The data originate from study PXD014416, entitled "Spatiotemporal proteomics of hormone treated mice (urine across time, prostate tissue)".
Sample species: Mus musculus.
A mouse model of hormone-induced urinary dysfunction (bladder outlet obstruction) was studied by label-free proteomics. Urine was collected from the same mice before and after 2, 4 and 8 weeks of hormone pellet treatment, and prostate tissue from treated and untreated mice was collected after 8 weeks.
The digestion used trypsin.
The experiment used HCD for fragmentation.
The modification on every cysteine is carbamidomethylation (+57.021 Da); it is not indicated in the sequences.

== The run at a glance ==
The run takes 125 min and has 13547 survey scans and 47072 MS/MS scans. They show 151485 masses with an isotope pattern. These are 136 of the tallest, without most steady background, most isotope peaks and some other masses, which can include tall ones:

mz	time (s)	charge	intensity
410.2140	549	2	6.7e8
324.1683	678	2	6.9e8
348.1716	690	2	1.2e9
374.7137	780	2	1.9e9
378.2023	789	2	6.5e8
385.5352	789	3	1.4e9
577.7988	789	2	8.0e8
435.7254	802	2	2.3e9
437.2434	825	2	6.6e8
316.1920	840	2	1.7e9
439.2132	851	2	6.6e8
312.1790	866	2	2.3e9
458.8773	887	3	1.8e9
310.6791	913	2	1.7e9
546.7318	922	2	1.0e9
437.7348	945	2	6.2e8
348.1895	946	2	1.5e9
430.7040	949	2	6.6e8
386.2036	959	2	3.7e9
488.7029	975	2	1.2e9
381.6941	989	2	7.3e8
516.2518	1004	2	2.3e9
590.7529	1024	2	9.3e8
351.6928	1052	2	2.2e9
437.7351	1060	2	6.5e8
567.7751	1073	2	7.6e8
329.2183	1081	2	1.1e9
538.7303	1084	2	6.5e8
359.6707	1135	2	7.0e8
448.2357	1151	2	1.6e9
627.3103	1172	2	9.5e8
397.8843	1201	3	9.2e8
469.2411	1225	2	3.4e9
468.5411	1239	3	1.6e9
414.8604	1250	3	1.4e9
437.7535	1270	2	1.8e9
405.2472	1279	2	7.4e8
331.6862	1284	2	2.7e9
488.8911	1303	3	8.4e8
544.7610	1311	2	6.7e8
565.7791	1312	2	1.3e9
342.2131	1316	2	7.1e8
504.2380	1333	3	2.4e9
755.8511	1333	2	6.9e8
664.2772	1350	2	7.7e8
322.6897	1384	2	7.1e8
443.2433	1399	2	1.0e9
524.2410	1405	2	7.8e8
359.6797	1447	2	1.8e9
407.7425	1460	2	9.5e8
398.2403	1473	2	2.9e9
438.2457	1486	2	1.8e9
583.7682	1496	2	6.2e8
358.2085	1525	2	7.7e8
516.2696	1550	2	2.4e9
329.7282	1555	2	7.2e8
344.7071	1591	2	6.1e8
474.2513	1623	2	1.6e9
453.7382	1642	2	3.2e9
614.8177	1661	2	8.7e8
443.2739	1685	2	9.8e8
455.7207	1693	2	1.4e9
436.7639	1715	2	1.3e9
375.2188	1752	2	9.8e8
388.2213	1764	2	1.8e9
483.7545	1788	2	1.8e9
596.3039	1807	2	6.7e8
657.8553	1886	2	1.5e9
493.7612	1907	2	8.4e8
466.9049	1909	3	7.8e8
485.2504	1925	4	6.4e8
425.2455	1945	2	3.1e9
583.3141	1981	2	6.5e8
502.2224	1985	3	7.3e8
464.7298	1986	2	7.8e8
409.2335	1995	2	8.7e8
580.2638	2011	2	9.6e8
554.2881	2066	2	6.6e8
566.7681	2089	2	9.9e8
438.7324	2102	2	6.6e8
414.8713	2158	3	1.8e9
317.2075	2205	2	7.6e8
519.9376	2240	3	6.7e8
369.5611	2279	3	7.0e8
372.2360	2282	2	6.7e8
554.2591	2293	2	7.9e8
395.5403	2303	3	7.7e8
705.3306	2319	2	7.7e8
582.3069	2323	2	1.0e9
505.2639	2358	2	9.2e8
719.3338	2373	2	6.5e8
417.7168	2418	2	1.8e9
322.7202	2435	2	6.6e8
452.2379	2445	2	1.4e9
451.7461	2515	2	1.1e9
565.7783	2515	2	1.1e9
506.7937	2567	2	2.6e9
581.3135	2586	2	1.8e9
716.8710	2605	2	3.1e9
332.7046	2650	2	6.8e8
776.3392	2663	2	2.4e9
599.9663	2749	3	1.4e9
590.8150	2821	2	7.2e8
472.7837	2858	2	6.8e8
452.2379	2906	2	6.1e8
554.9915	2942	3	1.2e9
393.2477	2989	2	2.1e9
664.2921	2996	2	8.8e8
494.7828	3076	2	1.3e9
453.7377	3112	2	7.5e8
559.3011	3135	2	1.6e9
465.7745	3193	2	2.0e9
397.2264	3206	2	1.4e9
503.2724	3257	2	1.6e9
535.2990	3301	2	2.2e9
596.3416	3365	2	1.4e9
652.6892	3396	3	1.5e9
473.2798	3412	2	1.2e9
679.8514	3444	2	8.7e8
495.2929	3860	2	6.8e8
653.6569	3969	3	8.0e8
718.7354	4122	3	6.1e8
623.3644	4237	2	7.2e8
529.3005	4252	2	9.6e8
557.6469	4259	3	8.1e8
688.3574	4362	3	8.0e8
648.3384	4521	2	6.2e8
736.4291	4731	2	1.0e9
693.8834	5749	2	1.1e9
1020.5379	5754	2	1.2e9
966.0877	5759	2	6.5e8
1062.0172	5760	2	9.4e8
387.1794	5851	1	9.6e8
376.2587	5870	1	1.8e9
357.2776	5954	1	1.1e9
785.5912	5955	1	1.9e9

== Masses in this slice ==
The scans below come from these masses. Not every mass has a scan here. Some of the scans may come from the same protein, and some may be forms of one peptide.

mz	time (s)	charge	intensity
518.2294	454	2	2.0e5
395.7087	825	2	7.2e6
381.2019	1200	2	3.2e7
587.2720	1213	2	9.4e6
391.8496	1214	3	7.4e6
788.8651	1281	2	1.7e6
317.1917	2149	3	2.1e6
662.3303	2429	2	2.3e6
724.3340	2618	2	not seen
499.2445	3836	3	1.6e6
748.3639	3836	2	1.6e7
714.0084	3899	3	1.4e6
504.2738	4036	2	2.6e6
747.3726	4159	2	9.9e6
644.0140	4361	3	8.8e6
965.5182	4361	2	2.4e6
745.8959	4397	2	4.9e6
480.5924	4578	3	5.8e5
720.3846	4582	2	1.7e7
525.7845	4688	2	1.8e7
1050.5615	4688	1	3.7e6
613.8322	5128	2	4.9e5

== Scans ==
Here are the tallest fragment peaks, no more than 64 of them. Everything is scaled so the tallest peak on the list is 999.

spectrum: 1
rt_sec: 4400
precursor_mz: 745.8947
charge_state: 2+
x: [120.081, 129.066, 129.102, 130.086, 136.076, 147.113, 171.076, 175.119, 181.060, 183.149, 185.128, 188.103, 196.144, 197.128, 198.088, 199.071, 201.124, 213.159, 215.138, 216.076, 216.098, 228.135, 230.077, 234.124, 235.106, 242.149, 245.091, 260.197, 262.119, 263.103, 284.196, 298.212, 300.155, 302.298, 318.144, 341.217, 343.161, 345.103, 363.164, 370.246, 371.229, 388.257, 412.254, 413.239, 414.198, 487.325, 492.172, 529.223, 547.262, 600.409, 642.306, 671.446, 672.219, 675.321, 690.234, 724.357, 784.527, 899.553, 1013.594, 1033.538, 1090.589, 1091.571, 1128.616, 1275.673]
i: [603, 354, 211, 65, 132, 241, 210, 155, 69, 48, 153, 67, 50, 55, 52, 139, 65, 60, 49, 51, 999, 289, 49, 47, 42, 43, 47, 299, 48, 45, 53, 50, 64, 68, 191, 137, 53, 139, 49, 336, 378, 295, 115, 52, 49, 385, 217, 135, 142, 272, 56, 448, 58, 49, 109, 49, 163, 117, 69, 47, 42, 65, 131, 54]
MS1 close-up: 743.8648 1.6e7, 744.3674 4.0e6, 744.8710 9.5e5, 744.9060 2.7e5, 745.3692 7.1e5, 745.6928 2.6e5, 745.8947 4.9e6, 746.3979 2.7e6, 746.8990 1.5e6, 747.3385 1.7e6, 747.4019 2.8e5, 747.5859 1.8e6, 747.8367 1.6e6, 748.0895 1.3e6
Proposed sequence: TNFDNDIALVQLK
Est. probability: 99%
Fragment ions: {"147.113": "y1", "260.197": "y2", "388.257": "y3", "487.325": "y4", "600.409": "y5", "671.446": "y6", "784.527": "y7", "899.553": "y8", "1013.594": "y9", "1128.616": "y10", "1275.673": "y11", "216.098": "b2", "363.164": "b3", "129.102": "y1-18", "130.086": "y1-17", "370.246": "y3-18", "371.229": "y3-17", "198.088": "b2-18", "199.071": "b2-17", "690.234": "b6-17", "188.103": "a2", "185.128": "internal-IA", "213.159": "internal-LV", "228.135": "internal-VQ", "230.077": "internal-DN", "234.124": "internal-NF-28", "235.106": "internal-FD-28", "242.149": "internal-QL", "262.119": "internal-NF", "263.103": "internal-FD", "284.196": "internal-ALV", "298.212": "internal-IAL", "300.155": "internal-DIA", "341.217": "internal-LVQ", "343.161": "internal-NDI", "345.103": "internal-DND", "412.254": "internal-ALVQ", "413.239": "internal-DIAL", "414.198": "internal-NDIA", "492.172": "internal-FDND", "120.081": "imm. F"}

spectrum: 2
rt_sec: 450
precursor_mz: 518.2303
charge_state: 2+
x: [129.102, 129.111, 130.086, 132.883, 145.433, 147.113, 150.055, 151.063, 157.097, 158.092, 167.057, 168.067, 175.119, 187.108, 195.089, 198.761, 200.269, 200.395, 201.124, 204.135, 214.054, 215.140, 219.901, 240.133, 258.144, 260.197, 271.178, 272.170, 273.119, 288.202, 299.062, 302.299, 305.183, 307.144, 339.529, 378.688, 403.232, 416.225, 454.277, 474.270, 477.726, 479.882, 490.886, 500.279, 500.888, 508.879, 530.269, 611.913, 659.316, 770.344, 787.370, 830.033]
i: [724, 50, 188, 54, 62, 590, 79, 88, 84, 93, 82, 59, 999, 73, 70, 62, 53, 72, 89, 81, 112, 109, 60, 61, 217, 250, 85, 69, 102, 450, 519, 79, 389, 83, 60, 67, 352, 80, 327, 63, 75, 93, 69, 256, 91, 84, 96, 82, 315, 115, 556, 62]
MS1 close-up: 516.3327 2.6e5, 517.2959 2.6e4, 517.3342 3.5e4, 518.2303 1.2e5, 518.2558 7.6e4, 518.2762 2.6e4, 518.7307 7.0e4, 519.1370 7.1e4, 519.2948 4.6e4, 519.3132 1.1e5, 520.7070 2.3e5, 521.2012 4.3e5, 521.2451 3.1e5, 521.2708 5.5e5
Proposed sequence: TM[+15.9949]QENSGPR
Est. probability: 99%
Fragment ions: {"175.119": "y1", "272.170": "y2", "416.225": "y4", "530.269": "y5", "659.316": "y6", "787.370": "y7", "158.092": "y1-17", "770.344": "y7-17"}

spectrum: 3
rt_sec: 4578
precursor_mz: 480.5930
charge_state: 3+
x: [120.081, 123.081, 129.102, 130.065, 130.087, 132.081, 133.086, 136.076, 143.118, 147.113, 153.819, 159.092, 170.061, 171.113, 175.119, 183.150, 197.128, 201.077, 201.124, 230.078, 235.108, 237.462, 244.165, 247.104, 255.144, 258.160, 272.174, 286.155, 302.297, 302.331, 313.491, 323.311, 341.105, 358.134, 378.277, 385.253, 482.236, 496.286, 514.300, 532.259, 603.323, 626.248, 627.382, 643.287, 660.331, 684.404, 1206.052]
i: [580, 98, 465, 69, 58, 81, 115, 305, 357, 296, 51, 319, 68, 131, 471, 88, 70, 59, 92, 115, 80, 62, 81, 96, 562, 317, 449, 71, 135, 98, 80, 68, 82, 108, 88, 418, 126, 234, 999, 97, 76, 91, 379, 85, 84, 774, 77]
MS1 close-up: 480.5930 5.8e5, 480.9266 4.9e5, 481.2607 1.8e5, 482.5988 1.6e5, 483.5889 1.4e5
Proposed sequence: WVNDQLGIELPR
Est. probability: 99%
Fragment ions: {"175.119": "y1", "272.174": "y2", "385.253": "y3", "514.300": "y4", "627.382": "y5", "684.404": "y6", "286.155": "b2", "643.287": "b5", "255.144": "y2-17", "496.286": "y4-18", "258.160": "a2", "143.118": "internal-LG-28", "171.113": "internal-LG", "230.078": "internal-ND", "358.134": "internal-NDQ", "159.092": "imm. W"}

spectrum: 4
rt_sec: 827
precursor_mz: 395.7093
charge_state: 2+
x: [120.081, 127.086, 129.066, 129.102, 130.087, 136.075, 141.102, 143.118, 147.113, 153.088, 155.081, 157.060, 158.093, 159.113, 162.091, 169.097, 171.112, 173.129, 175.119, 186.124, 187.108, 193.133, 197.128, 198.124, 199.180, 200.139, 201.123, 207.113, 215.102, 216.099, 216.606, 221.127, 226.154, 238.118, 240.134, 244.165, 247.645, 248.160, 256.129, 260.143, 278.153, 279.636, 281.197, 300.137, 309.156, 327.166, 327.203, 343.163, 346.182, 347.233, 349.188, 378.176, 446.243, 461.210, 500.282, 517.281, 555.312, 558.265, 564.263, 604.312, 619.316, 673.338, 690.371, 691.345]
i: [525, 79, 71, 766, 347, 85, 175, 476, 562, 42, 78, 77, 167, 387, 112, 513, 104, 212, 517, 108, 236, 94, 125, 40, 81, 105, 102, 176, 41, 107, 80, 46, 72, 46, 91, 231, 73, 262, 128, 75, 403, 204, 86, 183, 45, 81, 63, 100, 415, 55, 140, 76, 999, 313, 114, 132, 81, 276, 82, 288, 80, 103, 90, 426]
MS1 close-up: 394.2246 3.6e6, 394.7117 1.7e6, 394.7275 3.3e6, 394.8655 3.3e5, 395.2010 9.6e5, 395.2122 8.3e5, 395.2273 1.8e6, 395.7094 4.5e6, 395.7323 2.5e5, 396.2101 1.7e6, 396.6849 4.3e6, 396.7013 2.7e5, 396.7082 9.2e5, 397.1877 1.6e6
Proposed sequence: VSSAPAMK
Est. probability: 99%
Fragment ions: {"147.113": "y1", "278.153": "y2", "349.188": "y3", "446.243": "y4", "517.281": "y5", "604.312": "y6", "691.345": "y7", "187.108": "b2", "129.102": "y1-18", "130.087": "y1-17", "260.143": "y2-18", "673.338": "y7-18", "169.097": "b2-18", "256.129": "b3-18", "327.166": "b4-18", "159.113": "a2", "240.134": "internal-APA", "300.137": "internal-PAM", "343.163": "internal-SSAP"}

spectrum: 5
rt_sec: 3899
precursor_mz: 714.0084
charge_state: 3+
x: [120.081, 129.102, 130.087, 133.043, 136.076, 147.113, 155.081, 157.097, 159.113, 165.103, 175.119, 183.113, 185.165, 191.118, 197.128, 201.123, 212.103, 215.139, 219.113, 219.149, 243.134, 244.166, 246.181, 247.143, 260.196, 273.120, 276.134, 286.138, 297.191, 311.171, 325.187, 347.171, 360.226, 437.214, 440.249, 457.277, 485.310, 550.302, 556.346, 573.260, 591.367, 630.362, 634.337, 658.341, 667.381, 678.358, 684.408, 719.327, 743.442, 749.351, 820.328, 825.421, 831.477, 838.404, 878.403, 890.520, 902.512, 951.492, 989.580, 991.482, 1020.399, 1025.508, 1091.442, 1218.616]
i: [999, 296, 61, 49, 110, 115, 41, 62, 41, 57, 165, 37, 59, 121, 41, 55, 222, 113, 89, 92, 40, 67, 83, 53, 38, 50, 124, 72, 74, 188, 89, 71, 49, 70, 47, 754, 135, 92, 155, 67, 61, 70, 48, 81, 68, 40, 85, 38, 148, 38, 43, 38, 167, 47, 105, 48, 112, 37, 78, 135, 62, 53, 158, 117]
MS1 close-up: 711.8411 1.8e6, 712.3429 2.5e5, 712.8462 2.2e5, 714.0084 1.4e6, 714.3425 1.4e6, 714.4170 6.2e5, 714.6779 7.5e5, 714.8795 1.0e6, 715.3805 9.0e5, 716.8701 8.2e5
Proposed sequence: GVDSCKGDSGGAFAFQVPNVK
Est. probability: 99%
Fragment ions: {"147.113": "y1", "246.181": "y2", "360.226": "y3", "457.277": "y4", "556.346": "y5", "684.408": "y6", "831.477": "y7", "902.512": "y8", "157.097": "b2", "1020.399": "b11", "1091.442": "b12", "130.087": "y1-17", "440.249": "y4-17", "667.381": "y6-17", "129.102": "a2", "191.118": "internal-AF-28", "197.128": "internal-VP", "212.103": "internal-PN", "219.113": "internal-AF", "273.120": "internal-SGGA", "276.134": "internal-FQ", "311.171": "internal-VPN", "347.171": "internal-AFQ", "120.081": "imm. F", "133.043": "imm. C(cam)"}
Likely interfering peptide: IPGGIIEDSCVLR (2+, m/z 714.88): y1 175.119, b4 325.187, y5 634.337, y7 878.403, y8 991.482, y11 1218.616

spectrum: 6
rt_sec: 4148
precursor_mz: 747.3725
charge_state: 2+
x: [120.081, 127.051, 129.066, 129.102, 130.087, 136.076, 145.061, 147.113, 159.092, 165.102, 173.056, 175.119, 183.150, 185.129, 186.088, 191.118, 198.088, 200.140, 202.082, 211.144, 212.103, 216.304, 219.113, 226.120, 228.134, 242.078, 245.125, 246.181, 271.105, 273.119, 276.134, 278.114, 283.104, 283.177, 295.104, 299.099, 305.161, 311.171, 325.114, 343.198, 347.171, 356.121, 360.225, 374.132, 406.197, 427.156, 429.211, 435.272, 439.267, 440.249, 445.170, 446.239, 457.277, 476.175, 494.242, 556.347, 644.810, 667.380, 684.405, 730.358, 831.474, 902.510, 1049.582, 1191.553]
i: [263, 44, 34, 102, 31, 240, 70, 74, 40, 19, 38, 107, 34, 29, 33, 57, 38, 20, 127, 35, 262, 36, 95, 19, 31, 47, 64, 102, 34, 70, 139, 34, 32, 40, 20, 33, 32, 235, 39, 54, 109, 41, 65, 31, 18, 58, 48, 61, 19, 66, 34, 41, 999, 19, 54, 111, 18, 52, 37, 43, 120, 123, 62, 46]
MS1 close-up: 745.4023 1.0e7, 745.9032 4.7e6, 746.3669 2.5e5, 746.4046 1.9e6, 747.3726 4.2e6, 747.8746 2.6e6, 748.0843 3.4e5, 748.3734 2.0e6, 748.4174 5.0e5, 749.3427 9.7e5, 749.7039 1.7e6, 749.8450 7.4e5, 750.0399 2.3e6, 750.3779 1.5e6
Against scan 5, this peptide measures about 646.27 Da lighter. Recurring here: scan 5's y1, y2, y3, y4, y5, y6, y7 and y8. Shifted by that mass: scan 5's b11 to 374.132 (b5 here), b12 to 445.170 (b6 here).
Proposed sequence: GDSGGAFAFQVPNVK
Est. probability: 99%
Fragment ions: {"147.113": "y1", "246.181": "y2", "360.225": "y3", "457.277": "y4", "556.347": "y5", "684.405": "y6", "831.474": "y7", "902.510": "y8", "1049.582": "y9", "173.056": "b2", "374.132": "b5", "445.170": "b6", "129.102": "y1-18", "130.087": "y1-17", "343.198": "y3-17", "439.267": "y4-18", "440.249": "y4-17", "667.380": "y6-17", "242.078": "b3-18", "299.099": "b4-18", "356.121": "b5-18", "427.156": "b6-18", "145.061": "a2", "129.066": "internal-GA", "186.088": "internal-GGA", "191.118": "internal-AF-28", "200.140": "internal-QV-28", "202.082": "internal-SGG", "212.103": "internal-PN", "219.113": "internal-AF", "228.134": "internal-QV", "273.119": "internal-SGGA", "276.134": "internal-FQ", "311.171": "internal-VPN", "347.171": "internal-AFQ", "446.239": "internal-AFQV", "494.242": "internal-FAFQ", "120.081": "imm. F"}

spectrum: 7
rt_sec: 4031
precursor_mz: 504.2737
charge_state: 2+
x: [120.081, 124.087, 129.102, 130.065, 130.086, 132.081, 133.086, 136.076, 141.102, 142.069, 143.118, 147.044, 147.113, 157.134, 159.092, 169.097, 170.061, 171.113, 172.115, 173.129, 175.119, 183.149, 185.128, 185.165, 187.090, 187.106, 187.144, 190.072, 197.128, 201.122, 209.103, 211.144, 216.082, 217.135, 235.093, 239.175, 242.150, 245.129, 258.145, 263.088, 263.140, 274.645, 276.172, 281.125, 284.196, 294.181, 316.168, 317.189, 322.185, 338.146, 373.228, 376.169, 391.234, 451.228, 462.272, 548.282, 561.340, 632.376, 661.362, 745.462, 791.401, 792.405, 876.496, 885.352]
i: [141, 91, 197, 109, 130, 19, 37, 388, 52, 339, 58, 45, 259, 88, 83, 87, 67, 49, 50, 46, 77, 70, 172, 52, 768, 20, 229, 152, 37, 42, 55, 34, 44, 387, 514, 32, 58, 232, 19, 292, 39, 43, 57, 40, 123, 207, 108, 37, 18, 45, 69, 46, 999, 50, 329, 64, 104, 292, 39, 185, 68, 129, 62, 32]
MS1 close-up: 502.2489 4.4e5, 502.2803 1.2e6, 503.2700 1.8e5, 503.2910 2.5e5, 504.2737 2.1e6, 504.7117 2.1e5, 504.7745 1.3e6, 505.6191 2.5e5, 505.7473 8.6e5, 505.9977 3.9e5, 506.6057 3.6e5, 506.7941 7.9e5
Proposed sequence: MMIAVAPFK
Est. probability: 99%
Fragment ions: {"147.113": "y1", "294.181": "y2", "391.234": "y3", "462.272": "y4", "561.340": "y5", "632.376": "y6", "745.462": "y7", "876.496": "y8", "263.088": "b2", "376.169": "b3", "129.102": "y1-18", "130.086": "y1-17", "276.172": "y2-18", "235.093": "a2", "141.102": "internal-AP-28", "143.118": "internal-AV-28", "157.134": "internal-IA-28", "169.097": "internal-AP", "171.113": "internal-AV", "185.128": "internal-IA", "217.135": "internal-PF-28", "242.150": "internal-AVA", "245.129": "internal-PF", "284.196": "internal-IAV", "316.168": "internal-MIA", "120.081": "imm. F"}

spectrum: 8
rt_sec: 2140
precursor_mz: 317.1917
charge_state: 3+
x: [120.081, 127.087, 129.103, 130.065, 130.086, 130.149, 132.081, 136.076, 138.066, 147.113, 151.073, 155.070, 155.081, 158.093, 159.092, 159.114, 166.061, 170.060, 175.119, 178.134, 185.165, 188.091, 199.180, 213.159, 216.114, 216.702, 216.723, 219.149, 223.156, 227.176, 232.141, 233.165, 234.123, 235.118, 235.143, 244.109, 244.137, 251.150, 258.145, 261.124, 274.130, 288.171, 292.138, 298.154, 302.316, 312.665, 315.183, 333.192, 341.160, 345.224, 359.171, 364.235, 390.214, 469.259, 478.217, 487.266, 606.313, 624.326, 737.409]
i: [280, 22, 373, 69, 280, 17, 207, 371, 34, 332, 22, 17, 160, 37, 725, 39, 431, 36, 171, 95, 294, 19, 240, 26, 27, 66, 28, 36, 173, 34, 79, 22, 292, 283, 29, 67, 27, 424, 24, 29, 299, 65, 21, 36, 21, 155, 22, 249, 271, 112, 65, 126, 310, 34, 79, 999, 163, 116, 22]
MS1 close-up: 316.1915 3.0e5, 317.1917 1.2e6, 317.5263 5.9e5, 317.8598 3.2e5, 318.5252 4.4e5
Proposed sequence: VIIHPGWK
Est. probability: 99%
Fragment ions: {"147.113": "y1", "333.192": "y2", "390.214": "y3", "487.266": "y4", "244.137": "y4^2+", "624.326": "y5", "312.665": "y5^2+", "737.409": "y6", "213.159": "b2", "129.103": "y1-18", "130.086": "y1-17", "315.183": "y2-18", "469.259": "y4-18", "185.165": "a2", "292.138": "internal-HPG", "341.160": "internal-PGW", "364.235": "internal-IIH", "478.217": "internal-HPGW", "159.092": "imm. W"}

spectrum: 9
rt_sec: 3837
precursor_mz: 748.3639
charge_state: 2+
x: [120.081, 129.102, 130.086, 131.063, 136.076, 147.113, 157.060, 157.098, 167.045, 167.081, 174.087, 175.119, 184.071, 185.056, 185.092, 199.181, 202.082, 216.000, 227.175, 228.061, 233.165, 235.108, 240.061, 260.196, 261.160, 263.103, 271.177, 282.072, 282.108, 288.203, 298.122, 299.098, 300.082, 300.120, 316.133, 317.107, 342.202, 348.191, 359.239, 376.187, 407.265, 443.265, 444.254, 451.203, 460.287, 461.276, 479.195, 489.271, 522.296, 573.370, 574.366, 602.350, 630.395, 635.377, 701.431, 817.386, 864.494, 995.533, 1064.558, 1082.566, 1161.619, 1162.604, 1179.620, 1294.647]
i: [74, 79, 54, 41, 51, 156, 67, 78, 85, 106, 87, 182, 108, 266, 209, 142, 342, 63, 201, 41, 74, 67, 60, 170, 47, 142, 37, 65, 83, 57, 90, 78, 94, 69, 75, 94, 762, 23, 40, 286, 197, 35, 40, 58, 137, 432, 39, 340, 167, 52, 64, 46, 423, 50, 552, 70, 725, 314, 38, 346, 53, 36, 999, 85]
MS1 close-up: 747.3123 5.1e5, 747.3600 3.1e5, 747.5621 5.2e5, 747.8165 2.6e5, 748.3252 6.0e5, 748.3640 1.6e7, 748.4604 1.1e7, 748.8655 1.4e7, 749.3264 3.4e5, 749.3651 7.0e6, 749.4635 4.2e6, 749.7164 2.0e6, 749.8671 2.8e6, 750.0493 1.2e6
Proposed sequence: NSDPSMYAGITALR
Est. probability: 99%
Fragment ions: {"175.119": "y1", "288.203": "y2", "359.239": "y3", "460.287": "y4", "573.370": "y5", "630.395": "y6", "701.431": "y7", "864.494": "y8", "995.533": "y9", "1082.566": "y10", "1179.620": "y11", "1294.647": "y12", "202.082": "b2", "317.107": "b3", "271.177": "y2-17", "443.265": "y4-17", "489.271": "y9-18^2+", "1064.558": "y10-18", "1161.619": "y11-18", "184.071": "b2-18", "185.056": "b2-17", "299.098": "b3-18", "300.082": "b3-17", "174.087": "a2", "157.098": "internal-PS-28", "167.081": "internal-PS-18", "185.092": "internal-PS", "235.108": "internal-YA", "282.108": "internal-SDP-18", "298.122": "internal-PSM-18", "300.120": "internal-SDP", "316.133": "internal-PSM", "479.195": "internal-PSMY", "136.076": "imm. Y"}

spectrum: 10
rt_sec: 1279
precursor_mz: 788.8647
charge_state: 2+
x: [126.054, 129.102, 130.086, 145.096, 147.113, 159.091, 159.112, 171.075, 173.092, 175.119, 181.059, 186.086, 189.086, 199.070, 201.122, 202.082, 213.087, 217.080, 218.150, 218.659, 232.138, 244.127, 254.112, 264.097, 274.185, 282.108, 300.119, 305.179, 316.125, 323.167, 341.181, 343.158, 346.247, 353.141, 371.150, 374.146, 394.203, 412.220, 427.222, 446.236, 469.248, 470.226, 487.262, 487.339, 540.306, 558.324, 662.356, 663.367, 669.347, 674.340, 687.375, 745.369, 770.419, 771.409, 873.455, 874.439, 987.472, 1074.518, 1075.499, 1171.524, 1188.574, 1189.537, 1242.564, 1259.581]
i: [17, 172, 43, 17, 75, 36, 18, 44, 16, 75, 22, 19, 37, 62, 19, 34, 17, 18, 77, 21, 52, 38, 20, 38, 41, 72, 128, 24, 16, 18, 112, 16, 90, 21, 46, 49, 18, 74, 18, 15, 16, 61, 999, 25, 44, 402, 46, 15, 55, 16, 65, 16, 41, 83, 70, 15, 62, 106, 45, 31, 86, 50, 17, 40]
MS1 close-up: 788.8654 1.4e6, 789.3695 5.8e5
Proposed sequence: ESTANSNWEPDKAK
Est. probability: 99%
Fragment ions: {"147.113": "y1", "218.150": "y2", "346.247": "y3", "558.324": "y5", "687.375": "y6", "873.455": "y7", "987.472": "y8", "1074.518": "y9", "1188.574": "y10", "1259.581": "y11", "217.080": "b2", "129.102": "y1-18", "130.086": "y1-17", "201.122": "y2-17", "540.306": "y5-18", "669.347": "y6-18", "1171.524": "y10-17", "1242.564": "y11-17", "199.070": "b2-18", "300.119": "b3-18", "371.150": "b4-18", "189.086": "a2", "316.125": "internal-NSN", "341.181": "internal-PDK", "412.220": "internal-PDKA", "470.226": "internal-EPDK", "159.091": "imm. W"}

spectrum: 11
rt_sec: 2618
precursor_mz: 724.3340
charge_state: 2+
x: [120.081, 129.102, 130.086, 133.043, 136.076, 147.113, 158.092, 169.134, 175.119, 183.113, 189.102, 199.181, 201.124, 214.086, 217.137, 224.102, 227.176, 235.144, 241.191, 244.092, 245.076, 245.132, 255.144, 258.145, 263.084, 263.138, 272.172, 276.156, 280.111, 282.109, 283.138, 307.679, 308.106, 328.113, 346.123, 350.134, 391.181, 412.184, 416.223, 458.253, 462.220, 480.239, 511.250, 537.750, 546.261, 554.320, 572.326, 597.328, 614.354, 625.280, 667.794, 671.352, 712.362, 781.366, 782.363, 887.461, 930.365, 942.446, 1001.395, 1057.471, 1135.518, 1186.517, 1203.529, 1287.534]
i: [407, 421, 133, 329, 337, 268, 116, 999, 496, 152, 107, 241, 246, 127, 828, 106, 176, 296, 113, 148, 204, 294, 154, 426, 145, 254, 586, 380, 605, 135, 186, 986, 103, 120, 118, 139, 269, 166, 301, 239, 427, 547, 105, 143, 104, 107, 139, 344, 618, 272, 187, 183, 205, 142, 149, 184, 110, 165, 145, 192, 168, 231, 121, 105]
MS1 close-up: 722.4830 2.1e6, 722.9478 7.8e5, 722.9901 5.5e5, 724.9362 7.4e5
Proposed sequence: unidentified

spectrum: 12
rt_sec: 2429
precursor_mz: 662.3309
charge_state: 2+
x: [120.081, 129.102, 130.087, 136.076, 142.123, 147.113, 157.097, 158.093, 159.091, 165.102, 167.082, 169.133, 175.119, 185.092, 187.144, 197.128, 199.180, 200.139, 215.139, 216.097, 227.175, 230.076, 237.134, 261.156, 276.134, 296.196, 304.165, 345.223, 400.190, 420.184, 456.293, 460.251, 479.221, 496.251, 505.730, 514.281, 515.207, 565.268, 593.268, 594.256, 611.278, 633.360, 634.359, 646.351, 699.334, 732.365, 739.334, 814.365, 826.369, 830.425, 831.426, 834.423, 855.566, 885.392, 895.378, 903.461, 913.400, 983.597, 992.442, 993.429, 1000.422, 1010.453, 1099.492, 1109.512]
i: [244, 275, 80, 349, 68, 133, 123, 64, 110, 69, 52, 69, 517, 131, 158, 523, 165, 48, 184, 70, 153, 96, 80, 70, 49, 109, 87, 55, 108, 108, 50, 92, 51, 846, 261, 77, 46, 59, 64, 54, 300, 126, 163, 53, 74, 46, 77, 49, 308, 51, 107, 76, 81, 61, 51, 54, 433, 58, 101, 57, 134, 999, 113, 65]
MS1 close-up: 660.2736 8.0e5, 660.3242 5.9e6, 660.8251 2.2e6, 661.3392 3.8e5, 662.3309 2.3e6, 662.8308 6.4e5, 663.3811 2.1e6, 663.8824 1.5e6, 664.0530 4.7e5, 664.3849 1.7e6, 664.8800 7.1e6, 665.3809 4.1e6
Proposed sequence: LTVPSSQN[+0.9840]SSFR
Est. probability: 99%
Fragment ions: {"175.119": "y1", "496.251": "y4", "611.278": "y5", "739.334": "y6", "826.369": "y7", "913.400": "y8", "1010.453": "y9", "505.730": "y9^2+", "1109.512": "y10", "215.139": "b2", "158.093": "y1-17", "479.221": "y4-17", "593.268": "y5-18", "594.256": "y5-17", "992.442": "y9-18", "993.429": "y9-17", "197.128": "b2-18", "296.196": "b3-18", "187.144": "a2", "157.097": "internal-PS-28", "167.082": "internal-PS-18", "185.092": "internal-PS", "216.097": "internal-SQ", "515.207": "internal-PSSQN[+0.9840]", "120.081": "imm. F"}

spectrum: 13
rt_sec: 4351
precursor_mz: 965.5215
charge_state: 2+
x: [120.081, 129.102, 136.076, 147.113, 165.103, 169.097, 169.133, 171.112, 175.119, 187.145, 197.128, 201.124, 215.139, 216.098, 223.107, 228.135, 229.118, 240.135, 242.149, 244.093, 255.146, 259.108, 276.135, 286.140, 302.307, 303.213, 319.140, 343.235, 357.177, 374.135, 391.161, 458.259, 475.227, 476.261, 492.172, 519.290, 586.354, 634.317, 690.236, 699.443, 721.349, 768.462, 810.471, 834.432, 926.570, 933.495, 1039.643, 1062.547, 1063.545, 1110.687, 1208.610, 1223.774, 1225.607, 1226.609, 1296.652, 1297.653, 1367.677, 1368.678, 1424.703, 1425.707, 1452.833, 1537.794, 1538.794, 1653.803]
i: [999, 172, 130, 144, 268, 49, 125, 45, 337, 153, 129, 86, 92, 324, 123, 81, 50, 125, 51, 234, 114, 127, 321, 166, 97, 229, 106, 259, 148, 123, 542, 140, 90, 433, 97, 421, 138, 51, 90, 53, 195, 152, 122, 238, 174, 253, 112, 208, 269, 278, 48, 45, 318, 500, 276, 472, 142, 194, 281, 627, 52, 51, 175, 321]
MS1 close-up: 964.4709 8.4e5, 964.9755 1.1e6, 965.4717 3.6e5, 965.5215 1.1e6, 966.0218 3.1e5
Relative to scan 1, this peptide measures about 439.25 Da heavier. The peaks in common include scan 1's b2 and y1. Shifted by that mass: scan 1's y2 to 699.443 (y6 here), y4 to 926.570 (y8 here), y5 to 1039.643 (y9 here), y6 to 1110.687 (y10 here), y7 to 1223.774 (y11 here).
Proposed sequence: TNFDNDIALVQLKDPVK
Est. probability: 99%
Fragment ions: {"147.113": "y1", "343.235": "y3", "458.259": "y4", "586.354": "y5", "699.443": "y6", "926.570": "y8", "1039.643": "y9", "1110.687": "y10", "1223.774": "y11", "1452.833": "y13", "216.098": "b2", "129.102": "y1-18", "810.471": "y7-17", "690.236": "b6-17", "492.172": "internal-FDND", "120.081": "imm. F"}
Likely interfering peptide: FQDLGAAYEVLSDSEKR (2+, m/z 964.47): y1 175.119, b2 276.135, y2 303.213, b3 391.161, y4 519.290, y5 634.317, y6 721.349, y7 834.432, y8 933.495, y9 1062.547, y10 1225.607, y12 1367.677, y13 1424.703, y14 1537.794

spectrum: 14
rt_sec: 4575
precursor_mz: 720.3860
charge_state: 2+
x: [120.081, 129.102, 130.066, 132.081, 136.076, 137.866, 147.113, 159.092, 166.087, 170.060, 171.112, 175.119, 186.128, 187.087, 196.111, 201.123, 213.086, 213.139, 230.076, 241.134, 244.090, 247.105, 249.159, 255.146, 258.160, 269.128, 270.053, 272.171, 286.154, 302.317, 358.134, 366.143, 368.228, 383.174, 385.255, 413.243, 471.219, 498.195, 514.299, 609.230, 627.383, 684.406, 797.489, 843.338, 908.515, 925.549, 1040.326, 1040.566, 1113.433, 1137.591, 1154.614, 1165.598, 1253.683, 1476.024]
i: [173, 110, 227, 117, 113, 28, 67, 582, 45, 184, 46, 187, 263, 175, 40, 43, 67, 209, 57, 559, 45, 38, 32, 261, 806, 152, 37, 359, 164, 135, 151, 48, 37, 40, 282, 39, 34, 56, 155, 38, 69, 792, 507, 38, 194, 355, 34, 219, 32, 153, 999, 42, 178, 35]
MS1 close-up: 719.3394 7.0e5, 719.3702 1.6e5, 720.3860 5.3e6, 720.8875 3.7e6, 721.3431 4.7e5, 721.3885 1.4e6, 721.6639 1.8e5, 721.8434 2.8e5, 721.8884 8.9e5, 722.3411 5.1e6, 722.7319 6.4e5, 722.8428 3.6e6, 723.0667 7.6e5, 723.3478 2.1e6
The same neutral mass as scan 3, at another charge and at about the same time. Recurring here: scan 3's b2, y1, y2, y3, y4, y5 and y6.
Proposed sequence: WVNDQLGIELPR
Est. probability: 99%
Fragment ions: {"175.119": "y1", "272.171": "y2", "385.255": "y3", "514.299": "y4", "627.383": "y5", "684.406": "y6", "797.489": "y7", "925.549": "y8", "1040.566": "y9", "1154.614": "y10", "1253.683": "y11", "286.154": "b2", "255.146": "y2-17", "368.228": "y3-17", "908.515": "y8-17", "1137.591": "y10-17", "383.174": "b3-17", "498.195": "b4-17", "258.160": "a2", "171.112": "internal-LG", "230.076": "internal-ND", "358.134": "internal-NDQ", "471.219": "internal-NDQL", "159.092": "imm. W"}

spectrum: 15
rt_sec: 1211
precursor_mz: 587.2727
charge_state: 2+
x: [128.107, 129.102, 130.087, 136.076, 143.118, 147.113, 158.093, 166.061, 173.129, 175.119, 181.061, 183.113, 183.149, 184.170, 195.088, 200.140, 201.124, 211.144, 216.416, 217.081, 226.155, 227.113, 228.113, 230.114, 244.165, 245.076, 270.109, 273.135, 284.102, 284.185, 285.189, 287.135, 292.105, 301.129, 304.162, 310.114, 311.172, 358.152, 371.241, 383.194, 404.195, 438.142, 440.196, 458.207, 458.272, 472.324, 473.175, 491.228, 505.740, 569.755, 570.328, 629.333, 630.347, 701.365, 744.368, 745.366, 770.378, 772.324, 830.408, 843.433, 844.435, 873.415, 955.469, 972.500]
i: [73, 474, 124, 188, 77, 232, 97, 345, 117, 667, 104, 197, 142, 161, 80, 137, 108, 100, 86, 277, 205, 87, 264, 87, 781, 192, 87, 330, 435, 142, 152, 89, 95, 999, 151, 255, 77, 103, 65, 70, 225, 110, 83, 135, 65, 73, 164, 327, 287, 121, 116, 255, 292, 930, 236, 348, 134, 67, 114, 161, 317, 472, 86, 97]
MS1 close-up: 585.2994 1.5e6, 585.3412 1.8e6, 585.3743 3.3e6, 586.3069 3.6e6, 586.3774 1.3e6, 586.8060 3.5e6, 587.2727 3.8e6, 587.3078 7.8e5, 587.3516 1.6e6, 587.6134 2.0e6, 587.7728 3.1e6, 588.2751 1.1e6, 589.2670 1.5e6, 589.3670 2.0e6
Proposed sequence: YHGDPISCPK
Est. probability: 99%
Fragment ions: {"147.113": "y1", "244.165": "y2", "404.195": "y3", "491.228": "y4", "701.365": "y6", "873.415": "y8", "505.740": "y9^2+", "301.129": "b2", "358.152": "b3", "473.175": "b4", "129.102": "y1-18", "130.087": "y1-17", "226.155": "y2-18", "273.135": "a2", "270.109": "internal-GDP", "310.114": "internal-HGD", "383.194": "internal-GDPI", "458.207": "internal-PISC", "136.076": "imm. Y"}

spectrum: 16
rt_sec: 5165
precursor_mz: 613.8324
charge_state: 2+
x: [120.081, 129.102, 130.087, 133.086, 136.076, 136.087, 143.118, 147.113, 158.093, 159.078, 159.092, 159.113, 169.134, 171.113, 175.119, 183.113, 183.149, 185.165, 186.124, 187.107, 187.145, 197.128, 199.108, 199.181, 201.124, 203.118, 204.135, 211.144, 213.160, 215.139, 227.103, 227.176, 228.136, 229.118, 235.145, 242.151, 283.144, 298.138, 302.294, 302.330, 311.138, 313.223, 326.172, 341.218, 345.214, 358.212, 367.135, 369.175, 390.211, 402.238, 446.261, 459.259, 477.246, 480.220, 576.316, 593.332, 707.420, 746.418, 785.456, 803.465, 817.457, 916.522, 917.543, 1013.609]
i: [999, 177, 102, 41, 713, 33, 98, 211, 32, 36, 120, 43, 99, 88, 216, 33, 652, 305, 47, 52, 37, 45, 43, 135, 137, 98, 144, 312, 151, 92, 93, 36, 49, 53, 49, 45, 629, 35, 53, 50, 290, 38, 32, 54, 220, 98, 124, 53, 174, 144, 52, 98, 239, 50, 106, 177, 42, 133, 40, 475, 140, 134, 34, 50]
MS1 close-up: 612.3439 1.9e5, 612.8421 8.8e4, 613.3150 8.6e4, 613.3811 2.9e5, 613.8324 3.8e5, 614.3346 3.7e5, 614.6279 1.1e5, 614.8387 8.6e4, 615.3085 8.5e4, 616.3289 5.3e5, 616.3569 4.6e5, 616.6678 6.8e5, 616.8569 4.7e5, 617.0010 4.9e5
Proposed sequence: FYVAGLVSWGK
Est. probability: 99%
Fragment ions: {"147.113": "y1", "204.135": "y2", "390.211": "y3", "477.246": "y4", "576.316": "y5", "746.418": "y7", "817.457": "y8", "916.522": "y9", "311.138": "b2", "129.102": "y1-18", "130.087": "y1-17", "186.124": "y2-18", "187.107": "y2-17", "283.144": "a2", "143.118": "internal-VA-28", "171.113": "internal-VA", "185.165": "internal-LV-28", "213.160": "internal-LV", "228.136": "internal-VAG", "242.151": "internal-AGL", "341.218": "internal-VAGL", "120.081": "imm. F", "136.076": "imm. Y", "159.092": "imm. W"}

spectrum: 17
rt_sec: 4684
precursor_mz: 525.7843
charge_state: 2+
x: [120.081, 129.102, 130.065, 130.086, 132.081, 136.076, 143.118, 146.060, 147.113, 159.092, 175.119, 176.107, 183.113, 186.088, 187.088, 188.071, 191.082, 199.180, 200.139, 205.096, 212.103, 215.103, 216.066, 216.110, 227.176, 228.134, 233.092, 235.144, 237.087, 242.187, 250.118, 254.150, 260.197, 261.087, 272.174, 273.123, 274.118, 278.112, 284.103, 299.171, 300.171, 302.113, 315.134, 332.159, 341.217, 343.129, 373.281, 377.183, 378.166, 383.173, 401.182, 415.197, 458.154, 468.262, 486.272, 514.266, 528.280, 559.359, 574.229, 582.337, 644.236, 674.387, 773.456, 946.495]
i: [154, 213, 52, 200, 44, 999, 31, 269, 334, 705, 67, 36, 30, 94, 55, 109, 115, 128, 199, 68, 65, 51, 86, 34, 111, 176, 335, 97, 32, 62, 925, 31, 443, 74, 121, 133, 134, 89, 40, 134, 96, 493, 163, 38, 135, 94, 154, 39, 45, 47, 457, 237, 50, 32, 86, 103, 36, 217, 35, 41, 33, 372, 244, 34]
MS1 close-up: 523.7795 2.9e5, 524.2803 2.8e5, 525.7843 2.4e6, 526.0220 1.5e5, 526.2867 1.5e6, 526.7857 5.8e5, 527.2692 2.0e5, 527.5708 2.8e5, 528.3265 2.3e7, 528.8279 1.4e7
Proposed sequence: NYVDWILK
Est. probability: 99%
Fragment ions: {"147.113": "y1", "260.197": "y2", "373.281": "y3", "559.359": "y4", "674.387": "y5", "773.456": "y6", "278.112": "b2", "377.183": "b3", "129.102": "y1-18", "130.086": "y1-17", "242.187": "y2-18", "261.087": "b2-17", "250.118": "a2", "199.180": "internal-IL-28", "215.103": "internal-VD", "227.176": "internal-IL", "272.174": "internal-WI-28", "274.118": "internal-DW-28", "300.171": "internal-WI", "302.113": "internal-DW", "378.166": "internal-YVD", "401.182": "internal-VDW", "415.197": "internal-DWI", "514.266": "internal-VDWI", "528.280": "internal-DWIL", "136.076": "imm. Y", "159.092": "imm. W"}

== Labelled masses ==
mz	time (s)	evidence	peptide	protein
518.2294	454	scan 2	TM[+15.9949]QENSGPR	C1s2 (or a close relative)
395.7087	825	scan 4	VSSAPAMK	Synpo2
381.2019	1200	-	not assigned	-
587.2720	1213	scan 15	YHGDPISCPK	C1s2
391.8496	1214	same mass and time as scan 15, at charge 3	YHGDPISCPK	C1s2
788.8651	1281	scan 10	ESTANSNWEPDKAK	C1s2
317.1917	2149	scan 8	VIIHPGWK	C1s2
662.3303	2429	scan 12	LTVPSSQN[+0.9840]SSFR	Hspg2
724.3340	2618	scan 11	not assigned	-
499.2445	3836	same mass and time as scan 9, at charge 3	NSDPSMYAGITALR	C1s2
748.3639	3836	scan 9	NSDPSMYAGITALR	C1s2
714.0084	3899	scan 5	GVDSCKGDSGGAFAFQVPNVK	C1s2
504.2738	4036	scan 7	MMIAVAPFK	Gsta4
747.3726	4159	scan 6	GDSGGAFAFQVPNVK	C1s2
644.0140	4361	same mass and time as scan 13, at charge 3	TNFDNDIALVQLKDPVK	C1s2 (or a close relative)
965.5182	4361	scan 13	TNFDNDIALVQLKDPVK	C1s2 (or a close relative)
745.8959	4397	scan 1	TNFDNDIALVQLK	C1s2 (or a close relative)
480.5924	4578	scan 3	WVNDQLGIELPR	C1s2 (or a close relative)
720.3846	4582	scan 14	WVNDQLGIELPR	C1s2 (or a close relative)
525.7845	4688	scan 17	NYVDWILK	C1s2 (or a close relative)
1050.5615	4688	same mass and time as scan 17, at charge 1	NYVDWILK	C1s2 (or a close relative)
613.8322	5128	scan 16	FYVAGLVSWGK	C1s2 (or a close relative)

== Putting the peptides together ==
- Scans 1, 2, 3, 5, 6, 8, 9, 10, 13, 14, 15, 16 and 17: 12 peptides of Complement C1s-1 subcomponent (C1s2, Q8CFG8). These scans cover residues 287-310, 409-420, 480-493, 508-515, 524-540, 623-643, 647-657 and 670-686 of its 688 residues. 6 of the peptides could also come from a close relative.